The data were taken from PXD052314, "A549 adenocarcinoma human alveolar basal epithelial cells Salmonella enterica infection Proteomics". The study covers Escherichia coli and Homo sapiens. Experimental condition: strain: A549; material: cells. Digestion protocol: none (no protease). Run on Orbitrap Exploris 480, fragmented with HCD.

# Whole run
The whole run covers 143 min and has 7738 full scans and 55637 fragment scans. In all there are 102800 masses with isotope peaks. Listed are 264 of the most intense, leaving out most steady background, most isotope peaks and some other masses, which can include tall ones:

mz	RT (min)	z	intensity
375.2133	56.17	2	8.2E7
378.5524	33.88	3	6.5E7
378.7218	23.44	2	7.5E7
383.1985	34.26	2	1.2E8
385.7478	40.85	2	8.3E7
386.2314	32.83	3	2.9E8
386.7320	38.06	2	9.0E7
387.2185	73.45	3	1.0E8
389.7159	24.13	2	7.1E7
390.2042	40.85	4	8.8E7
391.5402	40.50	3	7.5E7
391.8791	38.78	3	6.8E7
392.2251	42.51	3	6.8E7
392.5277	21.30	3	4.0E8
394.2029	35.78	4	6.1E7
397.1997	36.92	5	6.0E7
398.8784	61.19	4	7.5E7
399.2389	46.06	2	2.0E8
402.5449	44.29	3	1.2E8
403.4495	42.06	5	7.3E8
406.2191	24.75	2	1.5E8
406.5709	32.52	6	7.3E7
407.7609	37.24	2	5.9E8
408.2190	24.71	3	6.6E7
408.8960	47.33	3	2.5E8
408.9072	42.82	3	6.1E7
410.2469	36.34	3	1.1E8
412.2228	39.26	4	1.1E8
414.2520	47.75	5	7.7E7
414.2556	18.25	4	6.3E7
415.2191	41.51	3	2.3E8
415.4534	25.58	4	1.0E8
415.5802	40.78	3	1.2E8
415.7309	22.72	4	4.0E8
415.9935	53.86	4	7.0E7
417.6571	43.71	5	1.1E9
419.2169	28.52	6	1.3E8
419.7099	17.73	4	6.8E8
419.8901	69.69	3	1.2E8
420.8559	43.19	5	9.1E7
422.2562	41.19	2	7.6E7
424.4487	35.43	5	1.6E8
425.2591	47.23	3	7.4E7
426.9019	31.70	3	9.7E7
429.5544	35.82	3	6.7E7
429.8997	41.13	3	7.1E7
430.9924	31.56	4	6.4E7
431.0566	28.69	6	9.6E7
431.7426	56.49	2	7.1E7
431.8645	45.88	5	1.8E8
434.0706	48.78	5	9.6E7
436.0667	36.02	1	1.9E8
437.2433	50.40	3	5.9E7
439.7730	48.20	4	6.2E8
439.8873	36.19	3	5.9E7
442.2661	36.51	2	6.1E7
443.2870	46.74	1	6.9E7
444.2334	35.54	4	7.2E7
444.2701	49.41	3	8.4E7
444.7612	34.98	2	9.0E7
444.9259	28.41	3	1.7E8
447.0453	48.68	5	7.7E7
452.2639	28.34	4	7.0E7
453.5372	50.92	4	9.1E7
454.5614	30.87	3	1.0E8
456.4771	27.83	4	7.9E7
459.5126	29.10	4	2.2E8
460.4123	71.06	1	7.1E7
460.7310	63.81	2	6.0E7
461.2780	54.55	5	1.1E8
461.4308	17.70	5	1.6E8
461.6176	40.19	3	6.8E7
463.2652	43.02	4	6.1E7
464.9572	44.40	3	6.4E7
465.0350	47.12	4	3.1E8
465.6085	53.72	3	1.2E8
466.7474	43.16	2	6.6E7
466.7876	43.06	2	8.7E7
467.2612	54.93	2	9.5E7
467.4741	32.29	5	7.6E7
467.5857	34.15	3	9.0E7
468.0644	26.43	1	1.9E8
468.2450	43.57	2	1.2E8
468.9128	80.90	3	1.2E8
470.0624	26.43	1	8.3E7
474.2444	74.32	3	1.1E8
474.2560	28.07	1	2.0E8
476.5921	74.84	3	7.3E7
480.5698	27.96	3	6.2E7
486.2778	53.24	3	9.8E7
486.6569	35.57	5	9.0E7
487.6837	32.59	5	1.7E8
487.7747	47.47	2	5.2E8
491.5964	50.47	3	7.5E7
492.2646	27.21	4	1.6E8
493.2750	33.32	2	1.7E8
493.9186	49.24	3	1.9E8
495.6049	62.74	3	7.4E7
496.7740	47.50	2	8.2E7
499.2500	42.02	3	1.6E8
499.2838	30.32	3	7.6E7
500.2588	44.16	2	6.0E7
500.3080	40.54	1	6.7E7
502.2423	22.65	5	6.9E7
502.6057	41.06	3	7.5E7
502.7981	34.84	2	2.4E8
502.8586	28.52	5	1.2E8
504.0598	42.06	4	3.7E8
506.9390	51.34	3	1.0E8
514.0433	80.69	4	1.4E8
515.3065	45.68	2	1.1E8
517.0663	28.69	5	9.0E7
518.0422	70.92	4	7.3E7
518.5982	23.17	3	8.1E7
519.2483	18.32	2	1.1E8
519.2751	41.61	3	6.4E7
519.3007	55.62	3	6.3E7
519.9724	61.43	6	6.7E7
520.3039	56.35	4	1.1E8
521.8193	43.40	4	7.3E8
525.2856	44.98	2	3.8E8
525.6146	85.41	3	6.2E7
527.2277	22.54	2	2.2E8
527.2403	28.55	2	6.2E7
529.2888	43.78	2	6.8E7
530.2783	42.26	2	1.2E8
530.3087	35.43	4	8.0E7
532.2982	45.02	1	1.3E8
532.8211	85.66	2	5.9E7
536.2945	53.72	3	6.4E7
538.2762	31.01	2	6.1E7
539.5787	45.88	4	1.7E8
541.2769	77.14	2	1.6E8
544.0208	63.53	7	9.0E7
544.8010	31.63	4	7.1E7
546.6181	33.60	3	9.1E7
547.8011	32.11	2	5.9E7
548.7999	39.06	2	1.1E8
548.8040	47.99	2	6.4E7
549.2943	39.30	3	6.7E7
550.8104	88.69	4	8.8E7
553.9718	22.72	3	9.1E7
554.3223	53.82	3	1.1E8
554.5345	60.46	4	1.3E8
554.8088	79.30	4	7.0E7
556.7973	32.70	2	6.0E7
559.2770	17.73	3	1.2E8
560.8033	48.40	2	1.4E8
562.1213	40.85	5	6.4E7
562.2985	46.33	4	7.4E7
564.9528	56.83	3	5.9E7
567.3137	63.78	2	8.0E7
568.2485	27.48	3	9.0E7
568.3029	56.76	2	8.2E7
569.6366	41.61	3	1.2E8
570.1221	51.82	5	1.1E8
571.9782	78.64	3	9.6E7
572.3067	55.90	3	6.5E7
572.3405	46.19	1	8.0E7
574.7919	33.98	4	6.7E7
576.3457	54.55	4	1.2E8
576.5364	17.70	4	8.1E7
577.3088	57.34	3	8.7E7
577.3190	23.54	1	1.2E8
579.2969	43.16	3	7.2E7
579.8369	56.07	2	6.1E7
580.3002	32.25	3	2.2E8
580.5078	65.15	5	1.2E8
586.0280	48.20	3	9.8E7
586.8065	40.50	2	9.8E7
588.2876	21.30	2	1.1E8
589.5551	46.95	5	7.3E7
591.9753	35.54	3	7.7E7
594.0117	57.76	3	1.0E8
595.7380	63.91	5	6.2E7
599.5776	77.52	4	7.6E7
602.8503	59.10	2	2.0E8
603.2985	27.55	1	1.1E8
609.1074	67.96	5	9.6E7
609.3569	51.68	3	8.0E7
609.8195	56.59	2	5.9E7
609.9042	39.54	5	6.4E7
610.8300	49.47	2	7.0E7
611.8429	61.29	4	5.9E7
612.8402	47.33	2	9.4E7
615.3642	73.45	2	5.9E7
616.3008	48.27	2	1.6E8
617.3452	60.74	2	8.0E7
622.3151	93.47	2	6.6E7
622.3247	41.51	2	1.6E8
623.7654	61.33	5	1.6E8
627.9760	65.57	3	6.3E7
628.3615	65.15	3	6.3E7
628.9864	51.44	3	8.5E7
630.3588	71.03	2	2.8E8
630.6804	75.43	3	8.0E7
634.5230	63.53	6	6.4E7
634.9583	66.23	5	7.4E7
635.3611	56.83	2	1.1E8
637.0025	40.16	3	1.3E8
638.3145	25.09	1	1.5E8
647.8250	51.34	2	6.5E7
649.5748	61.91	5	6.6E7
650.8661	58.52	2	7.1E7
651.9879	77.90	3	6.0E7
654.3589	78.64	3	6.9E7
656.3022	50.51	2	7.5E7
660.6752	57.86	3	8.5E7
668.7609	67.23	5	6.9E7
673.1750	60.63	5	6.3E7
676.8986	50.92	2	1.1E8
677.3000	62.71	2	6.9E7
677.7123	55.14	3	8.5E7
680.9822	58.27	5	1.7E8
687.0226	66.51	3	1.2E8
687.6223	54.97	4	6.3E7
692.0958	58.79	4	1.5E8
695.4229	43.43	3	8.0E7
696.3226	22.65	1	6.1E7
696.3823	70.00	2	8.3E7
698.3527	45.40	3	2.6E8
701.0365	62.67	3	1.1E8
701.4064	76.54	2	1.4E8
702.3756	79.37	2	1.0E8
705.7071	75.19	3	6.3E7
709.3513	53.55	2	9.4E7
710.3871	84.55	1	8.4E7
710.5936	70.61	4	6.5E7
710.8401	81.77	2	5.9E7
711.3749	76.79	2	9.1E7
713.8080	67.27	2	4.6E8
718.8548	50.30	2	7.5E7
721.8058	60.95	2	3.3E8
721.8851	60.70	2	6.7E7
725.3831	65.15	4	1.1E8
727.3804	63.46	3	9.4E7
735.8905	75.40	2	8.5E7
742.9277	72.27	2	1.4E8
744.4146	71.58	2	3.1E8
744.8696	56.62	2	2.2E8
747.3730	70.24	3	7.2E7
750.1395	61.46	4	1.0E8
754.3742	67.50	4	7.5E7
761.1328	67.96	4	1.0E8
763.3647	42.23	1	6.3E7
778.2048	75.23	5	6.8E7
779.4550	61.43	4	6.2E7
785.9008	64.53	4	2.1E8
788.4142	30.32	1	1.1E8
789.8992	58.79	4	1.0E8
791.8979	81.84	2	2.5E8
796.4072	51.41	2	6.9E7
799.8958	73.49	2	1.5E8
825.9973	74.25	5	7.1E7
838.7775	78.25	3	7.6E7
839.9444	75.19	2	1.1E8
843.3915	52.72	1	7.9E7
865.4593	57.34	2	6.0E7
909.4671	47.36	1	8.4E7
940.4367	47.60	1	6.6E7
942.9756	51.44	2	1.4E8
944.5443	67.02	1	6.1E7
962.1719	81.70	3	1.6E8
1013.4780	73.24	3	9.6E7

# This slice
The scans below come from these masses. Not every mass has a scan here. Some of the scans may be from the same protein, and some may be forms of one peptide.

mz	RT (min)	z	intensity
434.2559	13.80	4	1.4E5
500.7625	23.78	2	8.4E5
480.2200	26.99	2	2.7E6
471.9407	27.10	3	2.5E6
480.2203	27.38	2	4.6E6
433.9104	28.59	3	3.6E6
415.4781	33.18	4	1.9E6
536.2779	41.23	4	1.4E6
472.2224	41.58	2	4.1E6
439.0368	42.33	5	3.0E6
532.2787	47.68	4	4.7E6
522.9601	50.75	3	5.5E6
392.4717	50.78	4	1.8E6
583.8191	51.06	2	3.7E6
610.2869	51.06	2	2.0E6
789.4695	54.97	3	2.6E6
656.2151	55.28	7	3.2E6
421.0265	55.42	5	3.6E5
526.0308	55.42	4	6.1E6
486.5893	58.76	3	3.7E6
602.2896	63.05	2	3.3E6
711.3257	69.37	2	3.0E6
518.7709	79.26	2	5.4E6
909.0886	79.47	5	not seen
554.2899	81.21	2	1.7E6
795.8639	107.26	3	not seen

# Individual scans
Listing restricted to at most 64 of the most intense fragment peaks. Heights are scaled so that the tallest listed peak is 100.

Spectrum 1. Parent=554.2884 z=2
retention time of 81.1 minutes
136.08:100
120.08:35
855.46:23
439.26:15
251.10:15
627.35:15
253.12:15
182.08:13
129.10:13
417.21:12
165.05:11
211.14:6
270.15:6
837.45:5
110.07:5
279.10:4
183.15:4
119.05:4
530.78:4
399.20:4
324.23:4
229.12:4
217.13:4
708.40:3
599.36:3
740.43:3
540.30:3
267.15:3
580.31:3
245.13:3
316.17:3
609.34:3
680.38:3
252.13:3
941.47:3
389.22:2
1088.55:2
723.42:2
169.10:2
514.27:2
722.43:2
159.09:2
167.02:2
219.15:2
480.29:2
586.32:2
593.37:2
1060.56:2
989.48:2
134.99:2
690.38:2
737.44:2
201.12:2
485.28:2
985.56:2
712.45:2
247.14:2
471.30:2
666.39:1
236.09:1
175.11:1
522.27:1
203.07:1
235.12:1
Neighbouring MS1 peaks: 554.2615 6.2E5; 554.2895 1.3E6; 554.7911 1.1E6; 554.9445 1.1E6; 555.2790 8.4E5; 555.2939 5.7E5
Plausible peptides:
* FPATPLLDYA (prob. 99%)
Explained peaks: 253.12 = y2 | 245.13 = b2 | 316.17 = b3 | 417.21 = b4 | 514.27 = b5 | 627.35 = b6 | 740.43 = b7 | 855.46 = b8 | 399.20 = b4-18 | 609.34 = b6-18 | 722.43 = b7-18 | 837.45 = b8-18 | 217.13 = a2 | 389.22 = a4 | 599.36 = a6 | 169.10 = int PA | 183.15 = int PL-28 | 201.12 = int LD-28 | 211.14 = int PL | 229.12 = int LD | 251.10 = int DY-28 | 252.13 = int PAT-18 | 270.15 = int PAT | 279.10 = int DY | 324.23 = int PLL | 439.26 = int PLLD | 480.29 = int PATPL | 120.08 = imm. F | 136.08 = imm. Y

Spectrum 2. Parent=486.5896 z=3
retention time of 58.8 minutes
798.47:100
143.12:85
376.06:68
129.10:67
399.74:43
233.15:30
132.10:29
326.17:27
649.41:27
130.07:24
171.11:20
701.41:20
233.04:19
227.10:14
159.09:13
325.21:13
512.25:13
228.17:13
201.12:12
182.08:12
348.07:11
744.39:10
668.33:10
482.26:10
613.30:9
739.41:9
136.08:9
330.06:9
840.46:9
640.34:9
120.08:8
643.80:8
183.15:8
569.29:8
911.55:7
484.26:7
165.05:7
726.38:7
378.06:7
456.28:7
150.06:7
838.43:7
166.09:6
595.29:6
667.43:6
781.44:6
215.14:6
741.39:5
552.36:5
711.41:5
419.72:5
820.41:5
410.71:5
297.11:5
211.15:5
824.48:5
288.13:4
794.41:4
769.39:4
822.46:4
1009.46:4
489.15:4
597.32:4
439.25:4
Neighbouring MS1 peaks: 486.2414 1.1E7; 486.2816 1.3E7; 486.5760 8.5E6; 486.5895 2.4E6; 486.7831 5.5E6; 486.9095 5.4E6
Plausible peptides:
* RQHFPATPLLDY (prob. 90%)
Explained peaks: 182.08 = y1 | 297.11 = y2 | 569.29 = b4 | 838.43 = b7 | 419.72 = b7^2+ | 820.41 = b7-18 | 410.71 = b7-18^2+ | 120.08 = imm. F | 136.08 = imm. Y

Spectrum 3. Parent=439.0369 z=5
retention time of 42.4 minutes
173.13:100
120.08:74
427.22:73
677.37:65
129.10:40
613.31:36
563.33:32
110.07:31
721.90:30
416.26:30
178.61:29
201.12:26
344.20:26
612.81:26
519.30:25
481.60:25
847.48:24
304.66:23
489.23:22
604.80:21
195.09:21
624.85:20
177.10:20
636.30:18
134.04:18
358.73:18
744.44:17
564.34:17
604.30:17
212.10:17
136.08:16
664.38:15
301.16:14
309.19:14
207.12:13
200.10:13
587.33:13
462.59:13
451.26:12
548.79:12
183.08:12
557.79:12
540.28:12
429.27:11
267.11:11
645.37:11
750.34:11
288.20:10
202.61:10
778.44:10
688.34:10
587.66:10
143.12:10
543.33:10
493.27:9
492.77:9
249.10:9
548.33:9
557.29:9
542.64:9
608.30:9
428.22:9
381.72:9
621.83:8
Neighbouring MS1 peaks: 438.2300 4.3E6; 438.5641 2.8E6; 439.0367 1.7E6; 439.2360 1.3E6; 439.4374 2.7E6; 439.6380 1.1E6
Plausible peptides:
* GRSMGFIGHYLDQKRLKQG (prob. 99%)
Explained peaks: 429.27 = y7^2+ | 543.33 = y9^2+ | 624.85 = y10^2+ | 462.59 = y11^3+ | 721.90 = y12^2+ | 481.60 = y12^3+ | 778.44 = y13^2+ | 519.30 = y13^3+ | 587.33 = y15^3+ | 301.16 = b3 | 489.23 = b5 | 636.30 = b6 | 608.30 = a6 | 110.07 = imm. H | 120.08 = imm. F | 136.08 = imm. Y

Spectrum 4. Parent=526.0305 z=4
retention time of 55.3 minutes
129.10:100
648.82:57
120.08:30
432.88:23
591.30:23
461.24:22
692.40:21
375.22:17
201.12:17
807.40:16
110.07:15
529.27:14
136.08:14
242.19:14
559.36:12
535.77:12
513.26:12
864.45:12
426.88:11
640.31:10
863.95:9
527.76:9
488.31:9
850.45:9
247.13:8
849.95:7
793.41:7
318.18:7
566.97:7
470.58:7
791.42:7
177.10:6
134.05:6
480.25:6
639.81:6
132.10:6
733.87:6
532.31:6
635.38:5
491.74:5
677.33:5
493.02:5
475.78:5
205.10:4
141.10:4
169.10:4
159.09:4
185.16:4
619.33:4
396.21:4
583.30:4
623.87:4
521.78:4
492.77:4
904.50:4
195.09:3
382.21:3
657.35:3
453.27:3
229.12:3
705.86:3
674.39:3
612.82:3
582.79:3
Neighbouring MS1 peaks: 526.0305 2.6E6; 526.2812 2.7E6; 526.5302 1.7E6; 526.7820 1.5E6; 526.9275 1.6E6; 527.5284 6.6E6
Plausible peptides:
* RQCFRQYAKDIGFIKLD (prob. 99%)
Explained peaks: 134.05 = y1 | 247.13 = y2 | 375.22 = y3 | 488.31 = y4 | 635.38 = y5 | 692.40 = y6 | 491.74 = b7^2+ | 591.30 = b9^2+ | 648.82 = b10^2+ | 432.88 = b10^3+ | 470.58 = b11^3+ | 733.87 = b12^2+ | 807.40 = b13^2+ | 863.95 = b14^2+ | 229.12 = y2-18 | 674.39 = y6-18 | 582.79 = b9-17^2+ | 639.81 = b10-18^2+ | 640.31 = b10-17^2+ | 177.10 = int GF-28 | 205.10 = int GF | 242.19 = int IK | 318.18 = int IGF | 120.08 = imm. F | 136.08 = imm. Y | 864.45 = b14^2+ iso1

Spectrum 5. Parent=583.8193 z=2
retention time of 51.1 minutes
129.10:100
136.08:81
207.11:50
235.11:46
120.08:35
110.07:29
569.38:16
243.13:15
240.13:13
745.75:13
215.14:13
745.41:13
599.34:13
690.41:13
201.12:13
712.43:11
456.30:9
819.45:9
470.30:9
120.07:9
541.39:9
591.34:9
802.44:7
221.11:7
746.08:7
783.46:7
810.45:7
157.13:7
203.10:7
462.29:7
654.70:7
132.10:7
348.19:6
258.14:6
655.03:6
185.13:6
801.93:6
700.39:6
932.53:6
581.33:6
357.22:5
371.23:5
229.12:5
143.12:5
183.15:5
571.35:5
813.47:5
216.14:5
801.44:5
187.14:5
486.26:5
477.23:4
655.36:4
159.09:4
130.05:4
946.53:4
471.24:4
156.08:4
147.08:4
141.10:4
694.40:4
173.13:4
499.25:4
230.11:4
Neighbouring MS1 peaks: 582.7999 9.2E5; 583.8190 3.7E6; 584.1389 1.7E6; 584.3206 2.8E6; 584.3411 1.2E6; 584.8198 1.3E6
Plausible peptides:
* YALEVEKITT (prob. 99%)
Explained peaks: 120.07 = y1 | 221.11 = y2 | 462.29 = y4 | 591.34 = y5 | 690.41 = y6 | 819.45 = y7 | 932.53 = y8 | 235.11 = b2 | 348.19 = b3 | 477.23 = b4 | 946.53 = b8 | 203.10 = y2-18 | 801.44 = y7-18 | 207.11 = a2 | 357.22 = int VEK | 371.23 = int EKI | 470.30 = int VEKI | 486.26 = int EVEK | 136.08 = imm. Y

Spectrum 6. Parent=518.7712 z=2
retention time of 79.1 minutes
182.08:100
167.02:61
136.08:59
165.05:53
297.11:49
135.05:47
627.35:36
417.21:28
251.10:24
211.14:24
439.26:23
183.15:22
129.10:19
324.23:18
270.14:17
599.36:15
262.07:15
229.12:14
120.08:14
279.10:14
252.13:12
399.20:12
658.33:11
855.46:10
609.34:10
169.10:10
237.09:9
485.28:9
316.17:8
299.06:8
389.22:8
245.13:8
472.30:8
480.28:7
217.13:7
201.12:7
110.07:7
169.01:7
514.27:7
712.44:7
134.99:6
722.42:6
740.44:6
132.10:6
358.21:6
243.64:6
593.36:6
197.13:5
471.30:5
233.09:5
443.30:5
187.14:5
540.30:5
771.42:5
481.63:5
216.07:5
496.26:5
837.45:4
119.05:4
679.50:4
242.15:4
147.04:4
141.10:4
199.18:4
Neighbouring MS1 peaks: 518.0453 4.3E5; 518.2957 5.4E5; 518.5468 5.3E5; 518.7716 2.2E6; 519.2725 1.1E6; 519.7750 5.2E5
Relative to scan 1, this peptide measures about 71.03 Da lighter. Shared peaks include that scan's b2, b3, b4, b5, b6, b7 and b8. Shifted by that mass: that scan's y2 to 182.08 (y1 here).
Plausible peptides:
* FPATPLLDY (prob. 98%)
Explained peaks: 182.08 = y1 | 297.11 = y2 | 245.13 = b2 | 316.17 = b3 | 417.21 = b4 | 514.27 = b5 | 627.35 = b6 | 740.44 = b7 | 855.46 = b8 | 279.10 = y2-18 | 399.20 = b4-18 | 496.26 = b5-18 | 609.34 = b6-18 | 722.42 = b7-18 | 837.45 = b8-18 | 217.13 = a2 | 389.22 = a4 | 599.36 = a6 | 712.44 = a7 | 141.10 = int PA-28 | 169.10 = int PA | 183.15 = int PL-28 | 201.12 = int LD-28 | 211.14 = int PL | 229.12 = int LD | 252.13 = int PAT-18 | 270.14 = int PAT | 324.23 = int PLL | 439.26 = int PLLD | 480.28 = int PATPL | 593.36 = int PATPLL | 120.08 = imm. F | 136.08 = imm. Y

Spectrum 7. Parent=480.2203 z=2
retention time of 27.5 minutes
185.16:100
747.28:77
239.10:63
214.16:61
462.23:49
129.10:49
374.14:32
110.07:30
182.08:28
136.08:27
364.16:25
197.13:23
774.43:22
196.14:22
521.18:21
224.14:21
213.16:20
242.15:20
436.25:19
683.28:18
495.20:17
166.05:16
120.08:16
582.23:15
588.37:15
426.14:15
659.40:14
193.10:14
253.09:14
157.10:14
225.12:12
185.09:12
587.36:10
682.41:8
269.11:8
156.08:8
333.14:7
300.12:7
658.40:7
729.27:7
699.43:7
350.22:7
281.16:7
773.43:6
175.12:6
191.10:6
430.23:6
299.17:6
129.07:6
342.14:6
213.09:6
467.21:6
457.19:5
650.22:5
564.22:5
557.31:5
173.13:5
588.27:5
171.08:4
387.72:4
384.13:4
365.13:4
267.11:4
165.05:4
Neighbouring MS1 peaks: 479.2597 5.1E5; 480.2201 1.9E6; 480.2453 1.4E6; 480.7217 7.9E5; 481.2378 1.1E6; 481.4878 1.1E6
Plausible peptides:
* VLPEHMSM(ox) (prob. 99%)
Explained peaks: 166.05 = y1 | 253.09 = y2 | 384.13 = y3 | 521.18 = y4 | 650.22 = y5 | 747.28 = y6 | 374.14 = y6^2+ | 213.16 = b2 | 457.19 = y4-64 | 683.28 = y6-64 | 729.27 = y6-18 | 342.14 = y6-64^2+ | 185.16 = a2 | 364.16 = int PEH | 495.20 = int PEHM | 582.23 = int PEHMS | 110.07 = imm. H

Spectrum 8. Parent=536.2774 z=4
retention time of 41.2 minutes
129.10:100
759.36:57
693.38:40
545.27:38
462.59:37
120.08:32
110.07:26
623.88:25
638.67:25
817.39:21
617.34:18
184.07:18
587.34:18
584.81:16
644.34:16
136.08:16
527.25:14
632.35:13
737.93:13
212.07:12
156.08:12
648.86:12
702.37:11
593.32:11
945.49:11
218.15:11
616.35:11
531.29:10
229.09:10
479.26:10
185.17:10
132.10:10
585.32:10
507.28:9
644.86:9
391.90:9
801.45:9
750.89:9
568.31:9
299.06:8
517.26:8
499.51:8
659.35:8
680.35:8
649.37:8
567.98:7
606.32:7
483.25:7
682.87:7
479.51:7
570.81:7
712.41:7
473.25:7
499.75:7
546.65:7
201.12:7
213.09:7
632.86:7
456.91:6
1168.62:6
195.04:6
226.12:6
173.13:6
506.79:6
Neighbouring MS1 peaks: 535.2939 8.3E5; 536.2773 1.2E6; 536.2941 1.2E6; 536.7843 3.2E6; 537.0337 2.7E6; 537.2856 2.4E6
Plausible peptides:
* NNPDM(ox)RVQILKDYVRQH (prob. 90%)
Explained peaks: 156.08 = y1 | 702.37 = y5 | 817.39 = y6 | 945.49 = y7 | 473.25 = y7^2+ | 567.98 = y13^3+ | 606.32 = y14^3+ | 638.67 = y15^3+ | 479.26 = y15^4+ | 229.09 = b2 | 212.07 = b2-17 | 110.07 = imm. H | 136.08 = imm. Y | 479.51 = y15^4+ iso1 | 568.31 = y13^3+ iso1

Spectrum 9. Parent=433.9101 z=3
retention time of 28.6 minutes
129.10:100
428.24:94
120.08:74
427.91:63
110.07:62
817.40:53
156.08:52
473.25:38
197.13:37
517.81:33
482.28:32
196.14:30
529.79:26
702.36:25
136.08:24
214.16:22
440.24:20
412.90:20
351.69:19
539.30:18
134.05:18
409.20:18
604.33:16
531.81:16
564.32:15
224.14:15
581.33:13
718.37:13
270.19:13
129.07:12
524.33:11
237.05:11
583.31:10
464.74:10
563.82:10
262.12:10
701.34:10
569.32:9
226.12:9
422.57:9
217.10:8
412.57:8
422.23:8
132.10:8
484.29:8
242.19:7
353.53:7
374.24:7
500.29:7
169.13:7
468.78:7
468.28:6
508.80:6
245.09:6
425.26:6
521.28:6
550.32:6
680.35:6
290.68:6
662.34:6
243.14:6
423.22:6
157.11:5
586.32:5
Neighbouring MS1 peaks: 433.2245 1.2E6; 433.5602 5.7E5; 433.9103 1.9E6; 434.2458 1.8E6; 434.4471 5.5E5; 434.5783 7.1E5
Compared with scan 8, the neutral mass is about 842.37 Da lighter. The peaks in common include scan 8's y1, y5, y6 and y7^2+.
Plausible peptides:
* QILKDYVRQH (prob. 99%)
Explained peaks: 156.08 = y1 | 440.24 = y3 | 539.30 = y4 | 702.36 = y5 | 351.69 = y5^2+ | 817.40 = y6 | 409.20 = y6^2+ | 473.25 = y7^2+ | 529.79 = y8^2+ | 353.53 = y8^3+ | 508.80 = b8^2+ | 464.74 = y7-17^2+ | 521.28 = y8-17^2+ | 224.14 = b2-18 | 581.33 = b5-17 | 290.68 = b5-18^2+ | 422.23 = b7-17^2+ | 500.29 = b8-17^2+ | 563.82 = b9-18^2+ | 564.32 = b9-17^2+ | 214.16 = a2 | 427.91 = precursor-18^3+ | 428.24 = precursor-17^3+ | 110.07 = imm. H | 136.08 = imm. Y

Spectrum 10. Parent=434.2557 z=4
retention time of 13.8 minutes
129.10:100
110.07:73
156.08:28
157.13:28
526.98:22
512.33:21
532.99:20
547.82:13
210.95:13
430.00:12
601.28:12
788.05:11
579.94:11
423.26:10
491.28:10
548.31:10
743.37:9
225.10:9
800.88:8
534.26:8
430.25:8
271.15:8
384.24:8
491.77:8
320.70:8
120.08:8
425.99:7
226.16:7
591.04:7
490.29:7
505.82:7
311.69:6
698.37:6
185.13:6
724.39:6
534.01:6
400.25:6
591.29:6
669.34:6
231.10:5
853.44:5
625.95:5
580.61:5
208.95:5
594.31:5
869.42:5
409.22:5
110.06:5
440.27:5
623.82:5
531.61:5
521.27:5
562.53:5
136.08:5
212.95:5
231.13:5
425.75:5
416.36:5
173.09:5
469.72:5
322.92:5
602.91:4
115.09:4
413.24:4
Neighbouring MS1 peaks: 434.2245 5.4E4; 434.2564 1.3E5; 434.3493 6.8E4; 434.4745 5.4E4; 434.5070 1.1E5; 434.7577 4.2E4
Plausible peptides:
* NRLKQIKEFHRKH (prob. 99%)
Explained peaks: 156.08 = y1 | 440.27 = y3 | 724.39 = y5 | 853.44 = y6 | 491.28 = y7^2+ | 547.82 = y8^2+ | 271.15 = b2 | 384.24 = b3 | 512.33 = b4 | 320.70 = b5^2+ | 505.82 = b8^2+ | 526.98 = b12^3+ | 311.69 = b5-18^2+ | 430.00 = precursor-17^4+ | 110.07 = imm. H | 120.08 = imm. F | 430.25 = precursor-17^4+ iso1

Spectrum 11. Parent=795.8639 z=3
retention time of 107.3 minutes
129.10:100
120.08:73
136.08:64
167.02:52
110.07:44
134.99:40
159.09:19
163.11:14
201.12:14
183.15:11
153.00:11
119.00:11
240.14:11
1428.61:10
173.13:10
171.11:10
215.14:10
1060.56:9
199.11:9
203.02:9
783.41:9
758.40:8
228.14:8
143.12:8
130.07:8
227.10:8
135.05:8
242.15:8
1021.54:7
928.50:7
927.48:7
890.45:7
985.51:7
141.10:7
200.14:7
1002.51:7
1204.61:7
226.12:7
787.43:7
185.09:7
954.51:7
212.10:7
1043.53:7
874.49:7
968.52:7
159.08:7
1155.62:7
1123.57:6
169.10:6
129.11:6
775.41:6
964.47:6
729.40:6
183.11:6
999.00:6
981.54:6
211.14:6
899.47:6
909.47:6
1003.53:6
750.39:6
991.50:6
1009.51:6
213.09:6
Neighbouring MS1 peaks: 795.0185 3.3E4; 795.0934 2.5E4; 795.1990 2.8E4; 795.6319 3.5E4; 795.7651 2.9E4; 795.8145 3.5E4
Plausible peptides: unassigned

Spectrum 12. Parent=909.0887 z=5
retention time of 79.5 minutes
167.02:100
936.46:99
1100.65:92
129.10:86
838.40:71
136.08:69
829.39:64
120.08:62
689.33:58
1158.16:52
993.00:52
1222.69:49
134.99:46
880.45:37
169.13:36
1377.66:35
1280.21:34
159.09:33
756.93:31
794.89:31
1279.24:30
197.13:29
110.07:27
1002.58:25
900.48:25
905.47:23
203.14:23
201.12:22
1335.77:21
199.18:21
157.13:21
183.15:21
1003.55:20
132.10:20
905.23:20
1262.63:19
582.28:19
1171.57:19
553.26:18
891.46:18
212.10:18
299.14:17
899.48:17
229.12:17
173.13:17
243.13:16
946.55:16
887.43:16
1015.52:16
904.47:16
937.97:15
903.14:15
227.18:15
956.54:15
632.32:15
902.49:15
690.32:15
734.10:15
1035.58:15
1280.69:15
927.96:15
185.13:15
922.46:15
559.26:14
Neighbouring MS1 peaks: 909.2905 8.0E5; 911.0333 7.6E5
Plausible peptides: no peptide assigned

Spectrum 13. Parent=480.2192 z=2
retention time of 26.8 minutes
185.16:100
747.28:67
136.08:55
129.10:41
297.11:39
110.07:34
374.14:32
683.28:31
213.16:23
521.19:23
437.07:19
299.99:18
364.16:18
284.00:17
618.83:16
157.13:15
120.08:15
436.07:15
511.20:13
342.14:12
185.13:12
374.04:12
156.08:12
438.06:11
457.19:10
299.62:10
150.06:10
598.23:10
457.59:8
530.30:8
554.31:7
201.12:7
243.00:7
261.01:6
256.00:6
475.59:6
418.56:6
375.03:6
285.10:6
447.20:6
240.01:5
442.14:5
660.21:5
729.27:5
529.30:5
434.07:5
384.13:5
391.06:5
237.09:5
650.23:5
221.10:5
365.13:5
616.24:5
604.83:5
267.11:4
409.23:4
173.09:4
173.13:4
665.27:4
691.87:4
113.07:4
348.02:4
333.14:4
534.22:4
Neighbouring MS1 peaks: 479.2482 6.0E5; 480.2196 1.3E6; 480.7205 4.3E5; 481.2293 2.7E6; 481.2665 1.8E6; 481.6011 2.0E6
The same precursor as scan 7. A modification may sit on another residue here, which would move the fragments between the two sites. Shared peaks include scan 7's b2, y3, y4, y5, y6 and y6^2+.
Plausible peptides:
* VLPEHM(ox)SM (prob. 99%)
Explained peaks: 150.06 = y1 | 237.09 = y2 | 384.13 = y3 | 521.19 = y4 | 650.23 = y5 | 747.28 = y6 | 374.14 = y6^2+ | 213.16 = b2 | 457.19 = y4-64 | 683.28 = y6-64 | 729.27 = y6-18 | 342.14 = y6-64^2+ | 185.16 = a2 | 364.16 = int PEH | 511.20 = int PEHM(ox) | 598.23 = int PEHM(ox)S | 110.07 = imm. H

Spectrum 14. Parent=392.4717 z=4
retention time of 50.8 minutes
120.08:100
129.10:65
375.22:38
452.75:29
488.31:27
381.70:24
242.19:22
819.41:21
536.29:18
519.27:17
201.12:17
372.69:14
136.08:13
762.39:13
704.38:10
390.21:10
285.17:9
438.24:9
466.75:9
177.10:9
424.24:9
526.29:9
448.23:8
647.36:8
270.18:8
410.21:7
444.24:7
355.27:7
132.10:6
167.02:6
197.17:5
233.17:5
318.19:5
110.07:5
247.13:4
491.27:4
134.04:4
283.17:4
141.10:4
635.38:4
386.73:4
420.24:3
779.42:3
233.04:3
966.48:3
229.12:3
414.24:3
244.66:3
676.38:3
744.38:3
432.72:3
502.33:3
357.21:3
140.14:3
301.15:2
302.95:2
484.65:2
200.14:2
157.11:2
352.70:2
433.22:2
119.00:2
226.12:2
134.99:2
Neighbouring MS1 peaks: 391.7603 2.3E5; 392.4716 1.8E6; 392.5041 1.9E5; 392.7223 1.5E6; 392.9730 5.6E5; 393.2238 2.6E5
Relative to scan 4, the neutral mass is about 534.24 Da lighter. Recurring here: that scan's y1, y2, y3, y4 and y5. Moved by the same mass, divided by the ion's charge: that scan's b10^2+ to 381.70 (b6^2+ here), b12^2+ to 466.75 (b8^2+ here).
Plausible peptides:
* RQYAKDIGFIKLD (prob. 99%)
Explained peaks: 134.04 = y1 | 247.13 = y2 | 375.22 = y3 | 488.31 = y4 | 244.66 = y4^2+ | 635.38 = y5 | 318.19 = y5^2+ | 285.17 = b2 | 448.23 = b3 | 519.27 = b4 | 647.36 = b5 | 762.39 = b6 | 381.70 = b6^2+ | 438.24 = b7^2+ | 466.75 = b8^2+ | 229.12 = y2-18 | 357.21 = y3-18 | 744.38 = b6-18 | 372.69 = b6-18^2+ | 420.24 = a3 | 491.27 = a4 | 200.14 = int AK | 242.19 = int IK | 355.27 = int IKL | 414.24 = int KDIG | 120.08 = imm. F | 136.08 = imm. Y

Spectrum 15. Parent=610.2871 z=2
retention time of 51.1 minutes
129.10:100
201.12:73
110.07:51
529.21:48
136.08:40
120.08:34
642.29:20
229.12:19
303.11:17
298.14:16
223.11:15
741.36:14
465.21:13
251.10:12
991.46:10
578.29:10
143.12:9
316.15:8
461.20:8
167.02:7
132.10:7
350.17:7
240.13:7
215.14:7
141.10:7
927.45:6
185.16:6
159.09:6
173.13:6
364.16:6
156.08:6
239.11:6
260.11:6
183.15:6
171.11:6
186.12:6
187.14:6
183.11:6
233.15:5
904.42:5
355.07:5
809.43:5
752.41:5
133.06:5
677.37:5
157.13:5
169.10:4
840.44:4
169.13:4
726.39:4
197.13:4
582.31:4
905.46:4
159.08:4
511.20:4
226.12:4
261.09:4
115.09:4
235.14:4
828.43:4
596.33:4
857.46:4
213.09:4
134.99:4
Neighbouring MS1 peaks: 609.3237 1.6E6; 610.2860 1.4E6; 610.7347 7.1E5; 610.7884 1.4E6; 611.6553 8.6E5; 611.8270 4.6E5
Plausible peptides:
* DISYVLPEHM(ox) (prob. 98%)
Explained peaks: 303.11 = y2 | 529.21 = y4 | 642.29 = y5 | 741.36 = y6 | 904.42 = y7 | 991.46 = y8 | 229.12 = b2 | 316.15 = b3 | 239.11 = y2-64 | 465.21 = y4-64 | 511.20 = y4-18 | 578.29 = y5-64 | 677.37 = y6-64 | 927.45 = y8-64 | 298.14 = b3-18 | 461.20 = b4-18 | 201.12 = a2 | 223.11 = int SY-28 | 251.10 = int SY | 350.17 = int SYV | 364.16 = int PEH | 110.07 = imm. H | 136.08 = imm. Y

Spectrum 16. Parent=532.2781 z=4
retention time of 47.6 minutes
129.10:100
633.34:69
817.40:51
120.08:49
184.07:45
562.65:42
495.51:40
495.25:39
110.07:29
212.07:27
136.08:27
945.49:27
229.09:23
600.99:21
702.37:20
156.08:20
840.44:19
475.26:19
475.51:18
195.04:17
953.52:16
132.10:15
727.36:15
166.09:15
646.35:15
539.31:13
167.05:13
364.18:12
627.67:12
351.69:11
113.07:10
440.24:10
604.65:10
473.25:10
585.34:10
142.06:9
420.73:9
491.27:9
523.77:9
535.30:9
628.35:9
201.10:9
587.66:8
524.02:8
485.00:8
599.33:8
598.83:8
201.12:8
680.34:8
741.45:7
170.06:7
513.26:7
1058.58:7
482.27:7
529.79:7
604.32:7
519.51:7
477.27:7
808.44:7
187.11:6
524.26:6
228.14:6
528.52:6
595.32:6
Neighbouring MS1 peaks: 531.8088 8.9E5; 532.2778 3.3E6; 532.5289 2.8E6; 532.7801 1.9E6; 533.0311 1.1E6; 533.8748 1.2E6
Relative to scan 8, the neutral mass is about 16.00 Da lighter. Recurring here: scan 8's b2, y1, y5, y6, y7 and y7^2+. Shifted by that mass, divided by the ion's charge: scan 8's y13^3+ to 562.65, y14^3+ to 600.99, y15^3+ to 633.34, y15^4+ to 475.26.
Plausible peptides:
* NNPDMRVQILKDYVRQH (prob. 99%)
Explained peaks: 156.08 = y1 | 440.24 = y3 | 539.31 = y4 | 702.37 = y5 | 351.69 = y5^2+ | 817.40 = y6 | 945.49 = y7 | 473.25 = y7^2+ | 1058.58 = y8 | 529.79 = y8^2+ | 562.65 = y13^3+ | 600.99 = y14^3+ | 633.34 = y15^3+ | 475.26 = y15^4+ | 229.09 = b2 | 212.07 = b2-17 | 646.35 = b11-18^2+ | 201.10 = a2 | 727.36 = int PDMRVQ | 110.07 = imm. H | 136.08 = imm. Y | 475.51 = y15^4+ iso1

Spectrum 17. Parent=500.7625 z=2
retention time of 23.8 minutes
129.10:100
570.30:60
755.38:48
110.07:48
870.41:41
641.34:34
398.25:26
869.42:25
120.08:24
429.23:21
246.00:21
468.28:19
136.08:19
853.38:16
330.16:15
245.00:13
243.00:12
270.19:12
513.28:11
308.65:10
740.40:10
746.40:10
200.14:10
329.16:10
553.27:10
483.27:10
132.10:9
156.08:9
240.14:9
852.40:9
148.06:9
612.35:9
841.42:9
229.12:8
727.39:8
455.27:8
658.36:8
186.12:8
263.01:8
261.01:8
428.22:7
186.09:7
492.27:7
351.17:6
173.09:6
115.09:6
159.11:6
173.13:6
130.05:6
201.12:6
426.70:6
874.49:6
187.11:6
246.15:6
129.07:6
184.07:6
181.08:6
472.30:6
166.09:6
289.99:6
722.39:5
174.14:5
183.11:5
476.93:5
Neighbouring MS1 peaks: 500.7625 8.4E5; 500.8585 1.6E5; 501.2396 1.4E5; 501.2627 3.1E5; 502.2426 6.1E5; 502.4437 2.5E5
Plausible peptides:
* RLQGDANNL (prob. 99%)
Explained peaks: 132.10 = y1 | 246.15 = y2 | 270.19 = b2 | 398.25 = b3 | 455.27 = b4 | 570.30 = b5 | 641.34 = b6 | 755.38 = b7 | 869.42 = b8 | 229.12 = y2-17 | 553.27 = b5-17 | 852.40 = b8-17 | 426.70 = b8-17^2+ | 727.39 = a7 | 841.42 = a8

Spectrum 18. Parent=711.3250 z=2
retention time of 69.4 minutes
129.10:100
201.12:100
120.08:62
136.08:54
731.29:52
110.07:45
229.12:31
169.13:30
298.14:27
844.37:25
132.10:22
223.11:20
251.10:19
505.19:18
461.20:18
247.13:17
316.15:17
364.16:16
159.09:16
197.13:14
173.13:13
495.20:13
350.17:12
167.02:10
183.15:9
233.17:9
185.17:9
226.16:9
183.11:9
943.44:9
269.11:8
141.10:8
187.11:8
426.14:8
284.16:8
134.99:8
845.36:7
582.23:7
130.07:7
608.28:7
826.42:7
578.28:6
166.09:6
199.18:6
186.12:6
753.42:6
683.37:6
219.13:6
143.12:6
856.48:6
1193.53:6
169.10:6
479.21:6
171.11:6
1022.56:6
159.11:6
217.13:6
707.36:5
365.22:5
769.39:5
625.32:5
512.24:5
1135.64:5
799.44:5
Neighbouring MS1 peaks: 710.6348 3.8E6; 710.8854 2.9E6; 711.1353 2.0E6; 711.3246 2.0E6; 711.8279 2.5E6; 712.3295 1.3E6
Against scan 15, the neutral mass is about 202.08 Da heavier. The peaks in common include that scan's b2 and b3. Moved by the same mass: scan 15's y2 to 505.19 (y4 here), y4 to 731.29 (y6 here), y5 to 844.37 (y7 here), y6 to 943.44 (y8 here), y8 to 1193.53 (y10 here).
Plausible peptides:
* DISYVLPEHMSM (prob. 99%)
Explained peaks: 505.19 = y4 | 731.29 = y6 | 844.37 = y7 | 943.44 = y8 | 1193.53 = y10 | 229.12 = b2 | 316.15 = b3 | 479.21 = b4 | 578.28 = b5 | 298.14 = b3-18 | 461.20 = b4-18 | 201.12 = a2 | 223.11 = int SY-28 | 251.10 = int SY | 269.11 = int HM | 350.17 = int SYV | 364.16 = int PEH | 495.20 = int PEHM | 582.23 = int PEHMS | 110.07 = imm. H | 136.08 = imm. Y

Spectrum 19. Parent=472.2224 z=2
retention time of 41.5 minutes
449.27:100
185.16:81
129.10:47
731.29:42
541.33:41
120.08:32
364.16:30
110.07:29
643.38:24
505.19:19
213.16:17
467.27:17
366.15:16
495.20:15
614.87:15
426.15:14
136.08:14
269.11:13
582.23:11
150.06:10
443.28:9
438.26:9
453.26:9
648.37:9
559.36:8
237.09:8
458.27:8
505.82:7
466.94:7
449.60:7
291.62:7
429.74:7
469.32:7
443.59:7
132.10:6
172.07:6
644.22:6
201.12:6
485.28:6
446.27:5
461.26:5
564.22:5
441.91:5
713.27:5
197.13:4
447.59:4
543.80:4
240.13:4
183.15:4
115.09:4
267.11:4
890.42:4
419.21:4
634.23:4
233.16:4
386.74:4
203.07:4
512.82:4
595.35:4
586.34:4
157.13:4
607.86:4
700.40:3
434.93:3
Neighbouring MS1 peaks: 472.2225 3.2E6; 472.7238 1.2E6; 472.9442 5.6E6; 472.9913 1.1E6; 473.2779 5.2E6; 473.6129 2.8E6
Compared with scan 13, this peptide measures about 15.99 Da lighter. The peaks in common include that scan's b2, y1 and y2. Moved by the same mass, divided by the ion's charge: scan 13's y4 to 505.19, y5 to 634.23, y6 to 731.29, y6^2+ to 366.15.
Plausible peptides:
* VLPEHMSM (prob. 99%)
Explained peaks: 150.06 = y1 | 237.09 = y2 | 505.19 = y4 | 634.23 = y5 | 731.29 = y6 | 366.15 = y6^2+ | 213.16 = b2 | 713.27 = y6-18 | 185.16 = a2 | 364.16 = int PEH | 495.20 = int PEHM | 582.23 = int PEHMS | 110.07 = imm. H

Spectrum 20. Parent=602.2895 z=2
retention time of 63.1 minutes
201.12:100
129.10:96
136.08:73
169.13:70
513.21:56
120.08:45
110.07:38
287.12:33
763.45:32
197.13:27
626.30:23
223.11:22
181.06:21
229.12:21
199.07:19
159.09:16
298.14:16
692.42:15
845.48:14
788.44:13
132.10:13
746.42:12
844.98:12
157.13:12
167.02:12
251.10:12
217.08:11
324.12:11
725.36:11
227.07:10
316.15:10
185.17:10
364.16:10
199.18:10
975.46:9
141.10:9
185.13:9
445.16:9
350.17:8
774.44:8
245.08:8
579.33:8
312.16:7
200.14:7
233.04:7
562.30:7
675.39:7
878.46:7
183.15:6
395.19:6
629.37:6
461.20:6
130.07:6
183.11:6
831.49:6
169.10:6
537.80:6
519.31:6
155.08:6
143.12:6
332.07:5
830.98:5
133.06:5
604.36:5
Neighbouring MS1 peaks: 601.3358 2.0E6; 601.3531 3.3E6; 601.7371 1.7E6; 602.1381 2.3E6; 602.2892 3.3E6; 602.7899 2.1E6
Against scan 15, the neutral mass is about 16.00 Da lighter. Recurring here: that scan's b2 and b3. Moved by the same mass: scan 15's y2 to 287.12, y4 to 513.21, y5 to 626.30, y6 to 725.36, y8 to 975.46.
Plausible peptides:
* DISYVLPEHM (prob. 99%)
Explained peaks: 287.12 = y2 | 513.21 = y4 | 626.30 = y5 | 725.36 = y6 | 975.46 = y8 | 229.12 = b2 | 316.15 = b3 | 298.14 = b3-18 | 461.20 = b4-18 | 201.12 = a2 | 350.17 = int SYV | 364.16 = int PEH | 110.07 = imm. H | 136.08 = imm. Y

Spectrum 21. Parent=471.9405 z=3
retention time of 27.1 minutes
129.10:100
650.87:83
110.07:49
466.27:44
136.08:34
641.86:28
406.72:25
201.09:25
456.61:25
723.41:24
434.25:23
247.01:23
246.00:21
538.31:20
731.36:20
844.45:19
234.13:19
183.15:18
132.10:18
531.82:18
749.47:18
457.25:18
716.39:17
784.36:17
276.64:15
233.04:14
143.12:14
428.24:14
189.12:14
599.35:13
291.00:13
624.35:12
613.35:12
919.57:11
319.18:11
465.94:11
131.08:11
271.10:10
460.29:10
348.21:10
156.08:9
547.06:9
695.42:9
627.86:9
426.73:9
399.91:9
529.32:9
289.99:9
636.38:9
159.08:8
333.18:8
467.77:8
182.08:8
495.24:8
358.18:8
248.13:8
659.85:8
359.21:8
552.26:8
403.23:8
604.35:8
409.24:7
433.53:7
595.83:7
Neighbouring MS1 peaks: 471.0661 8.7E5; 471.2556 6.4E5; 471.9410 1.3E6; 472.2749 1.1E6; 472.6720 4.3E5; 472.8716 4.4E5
Plausible peptides:
* SNRHGLIRKYGL (prob. 99%)
Explained peaks: 132.10 = y1 | 189.12 = y2 | 636.38 = y5 | 749.47 = y6 | 919.57 = y8 | 460.29 = y8^2+ | 358.18 = b3 | 495.24 = b4 | 248.13 = b4^2+ | 552.26 = b5 | 276.64 = b5^2+ | 333.18 = b6^2+ | 467.77 = b8^2+ | 531.82 = b9^2+ | 613.35 = b10^2+ | 641.86 = b11^2+ | 604.35 = b10-18^2+ | 465.94 = precursor-18^3+ | 466.27 = precursor-17^3+ | 110.07 = imm. H | 136.08 = imm. Y

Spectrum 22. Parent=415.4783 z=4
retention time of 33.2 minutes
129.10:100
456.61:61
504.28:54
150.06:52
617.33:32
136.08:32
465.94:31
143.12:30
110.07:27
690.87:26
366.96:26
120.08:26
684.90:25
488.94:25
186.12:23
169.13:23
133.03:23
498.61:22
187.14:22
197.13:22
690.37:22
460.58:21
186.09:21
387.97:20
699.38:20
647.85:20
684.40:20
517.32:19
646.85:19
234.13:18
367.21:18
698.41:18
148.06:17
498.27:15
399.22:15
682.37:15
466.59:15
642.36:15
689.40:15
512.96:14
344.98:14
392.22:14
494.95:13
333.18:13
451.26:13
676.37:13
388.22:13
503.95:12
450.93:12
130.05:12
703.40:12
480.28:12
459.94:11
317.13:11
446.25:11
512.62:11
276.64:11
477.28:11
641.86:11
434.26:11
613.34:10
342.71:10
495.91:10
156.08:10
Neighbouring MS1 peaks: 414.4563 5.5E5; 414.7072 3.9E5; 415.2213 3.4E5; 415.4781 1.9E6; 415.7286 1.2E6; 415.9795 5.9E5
Against scan 21, this peptide measures about 245.08 Da heavier. The peaks in common include that scan's b5^2+, b6^2+ and b11^2+.
Plausible peptides:
* SNRHGLIRKYGLNM (prob. 90%)
Explained peaks: 150.06 = y1 | 276.64 = b5^2+ | 333.18 = b6^2+ | 641.86 = b11^2+ | 698.41 = b12^2+ | 465.94 = b12^3+ | 503.95 = b13^3+ | 689.40 = b12-18^2+ | 110.07 = imm. H | 136.08 = imm. Y | 642.36 = b11^2+ iso1

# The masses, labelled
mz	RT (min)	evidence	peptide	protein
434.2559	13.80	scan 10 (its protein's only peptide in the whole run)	NRLKQIKEFHRKH	SF3A3 (rests on one peptide)
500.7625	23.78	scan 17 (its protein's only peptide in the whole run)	RLQGDANNL	POLR2H (rests on one peptide)
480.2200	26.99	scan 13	VLPEHM(ox)SM	ACLY
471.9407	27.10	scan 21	SNRHGLIRKYGL	RPS29
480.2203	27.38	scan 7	VLPEHMSM(ox)	ACLY
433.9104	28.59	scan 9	QILKDYVRQH	ACLY
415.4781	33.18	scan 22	SNRHGLIRKYGLNM	RPS29
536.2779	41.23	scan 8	NNPDM(ox)RVQILKDYVRQH	ACLY
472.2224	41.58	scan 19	VLPEHMSM	ACLY
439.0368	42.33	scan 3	GRSMGFIGHYLDQKRLKQG	ACLY
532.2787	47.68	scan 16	NNPDMRVQILKDYVRQH	ACLY
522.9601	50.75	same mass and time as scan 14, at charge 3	RQYAKDIGFIKLD	RPS29
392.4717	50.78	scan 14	RQYAKDIGFIKLD	RPS29
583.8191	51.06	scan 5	YALEVEKITT	ACLY
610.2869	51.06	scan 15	DISYVLPEHM(ox)	ACLY
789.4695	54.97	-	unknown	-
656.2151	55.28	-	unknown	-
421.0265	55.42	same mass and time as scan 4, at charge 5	RQCFRQYAKDIGFIKLD	RPS29
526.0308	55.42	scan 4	RQCFRQYAKDIGFIKLD	RPS29
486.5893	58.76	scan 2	RQHFPATPLLDY	ACLY
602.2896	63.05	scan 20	DISYVLPEHM	ACLY
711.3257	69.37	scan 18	DISYVLPEHMSM	ACLY
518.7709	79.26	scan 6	FPATPLLDY	ACLY
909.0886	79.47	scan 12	unknown	-
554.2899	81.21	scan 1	FPATPLLDYA	ACLY
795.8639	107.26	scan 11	unknown	-

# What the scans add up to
- Scans 1, 2, 3, 5, 6, 7, 8, 9, 13, 15, 16, 18, 19 and 20: 10 peptides of ATP-citrate synthase (ACLY, P53396). These scans cover residues 981-1015, 1064-1082 and 1090-1101 of its 1101 residues.
- Scans 4, 14, 21 and 22: 4 peptides of Small ribosomal subunit protein uS14 (RPS29, P62273). These scans cover residues 25-38 and 40-56 of its 56 residues.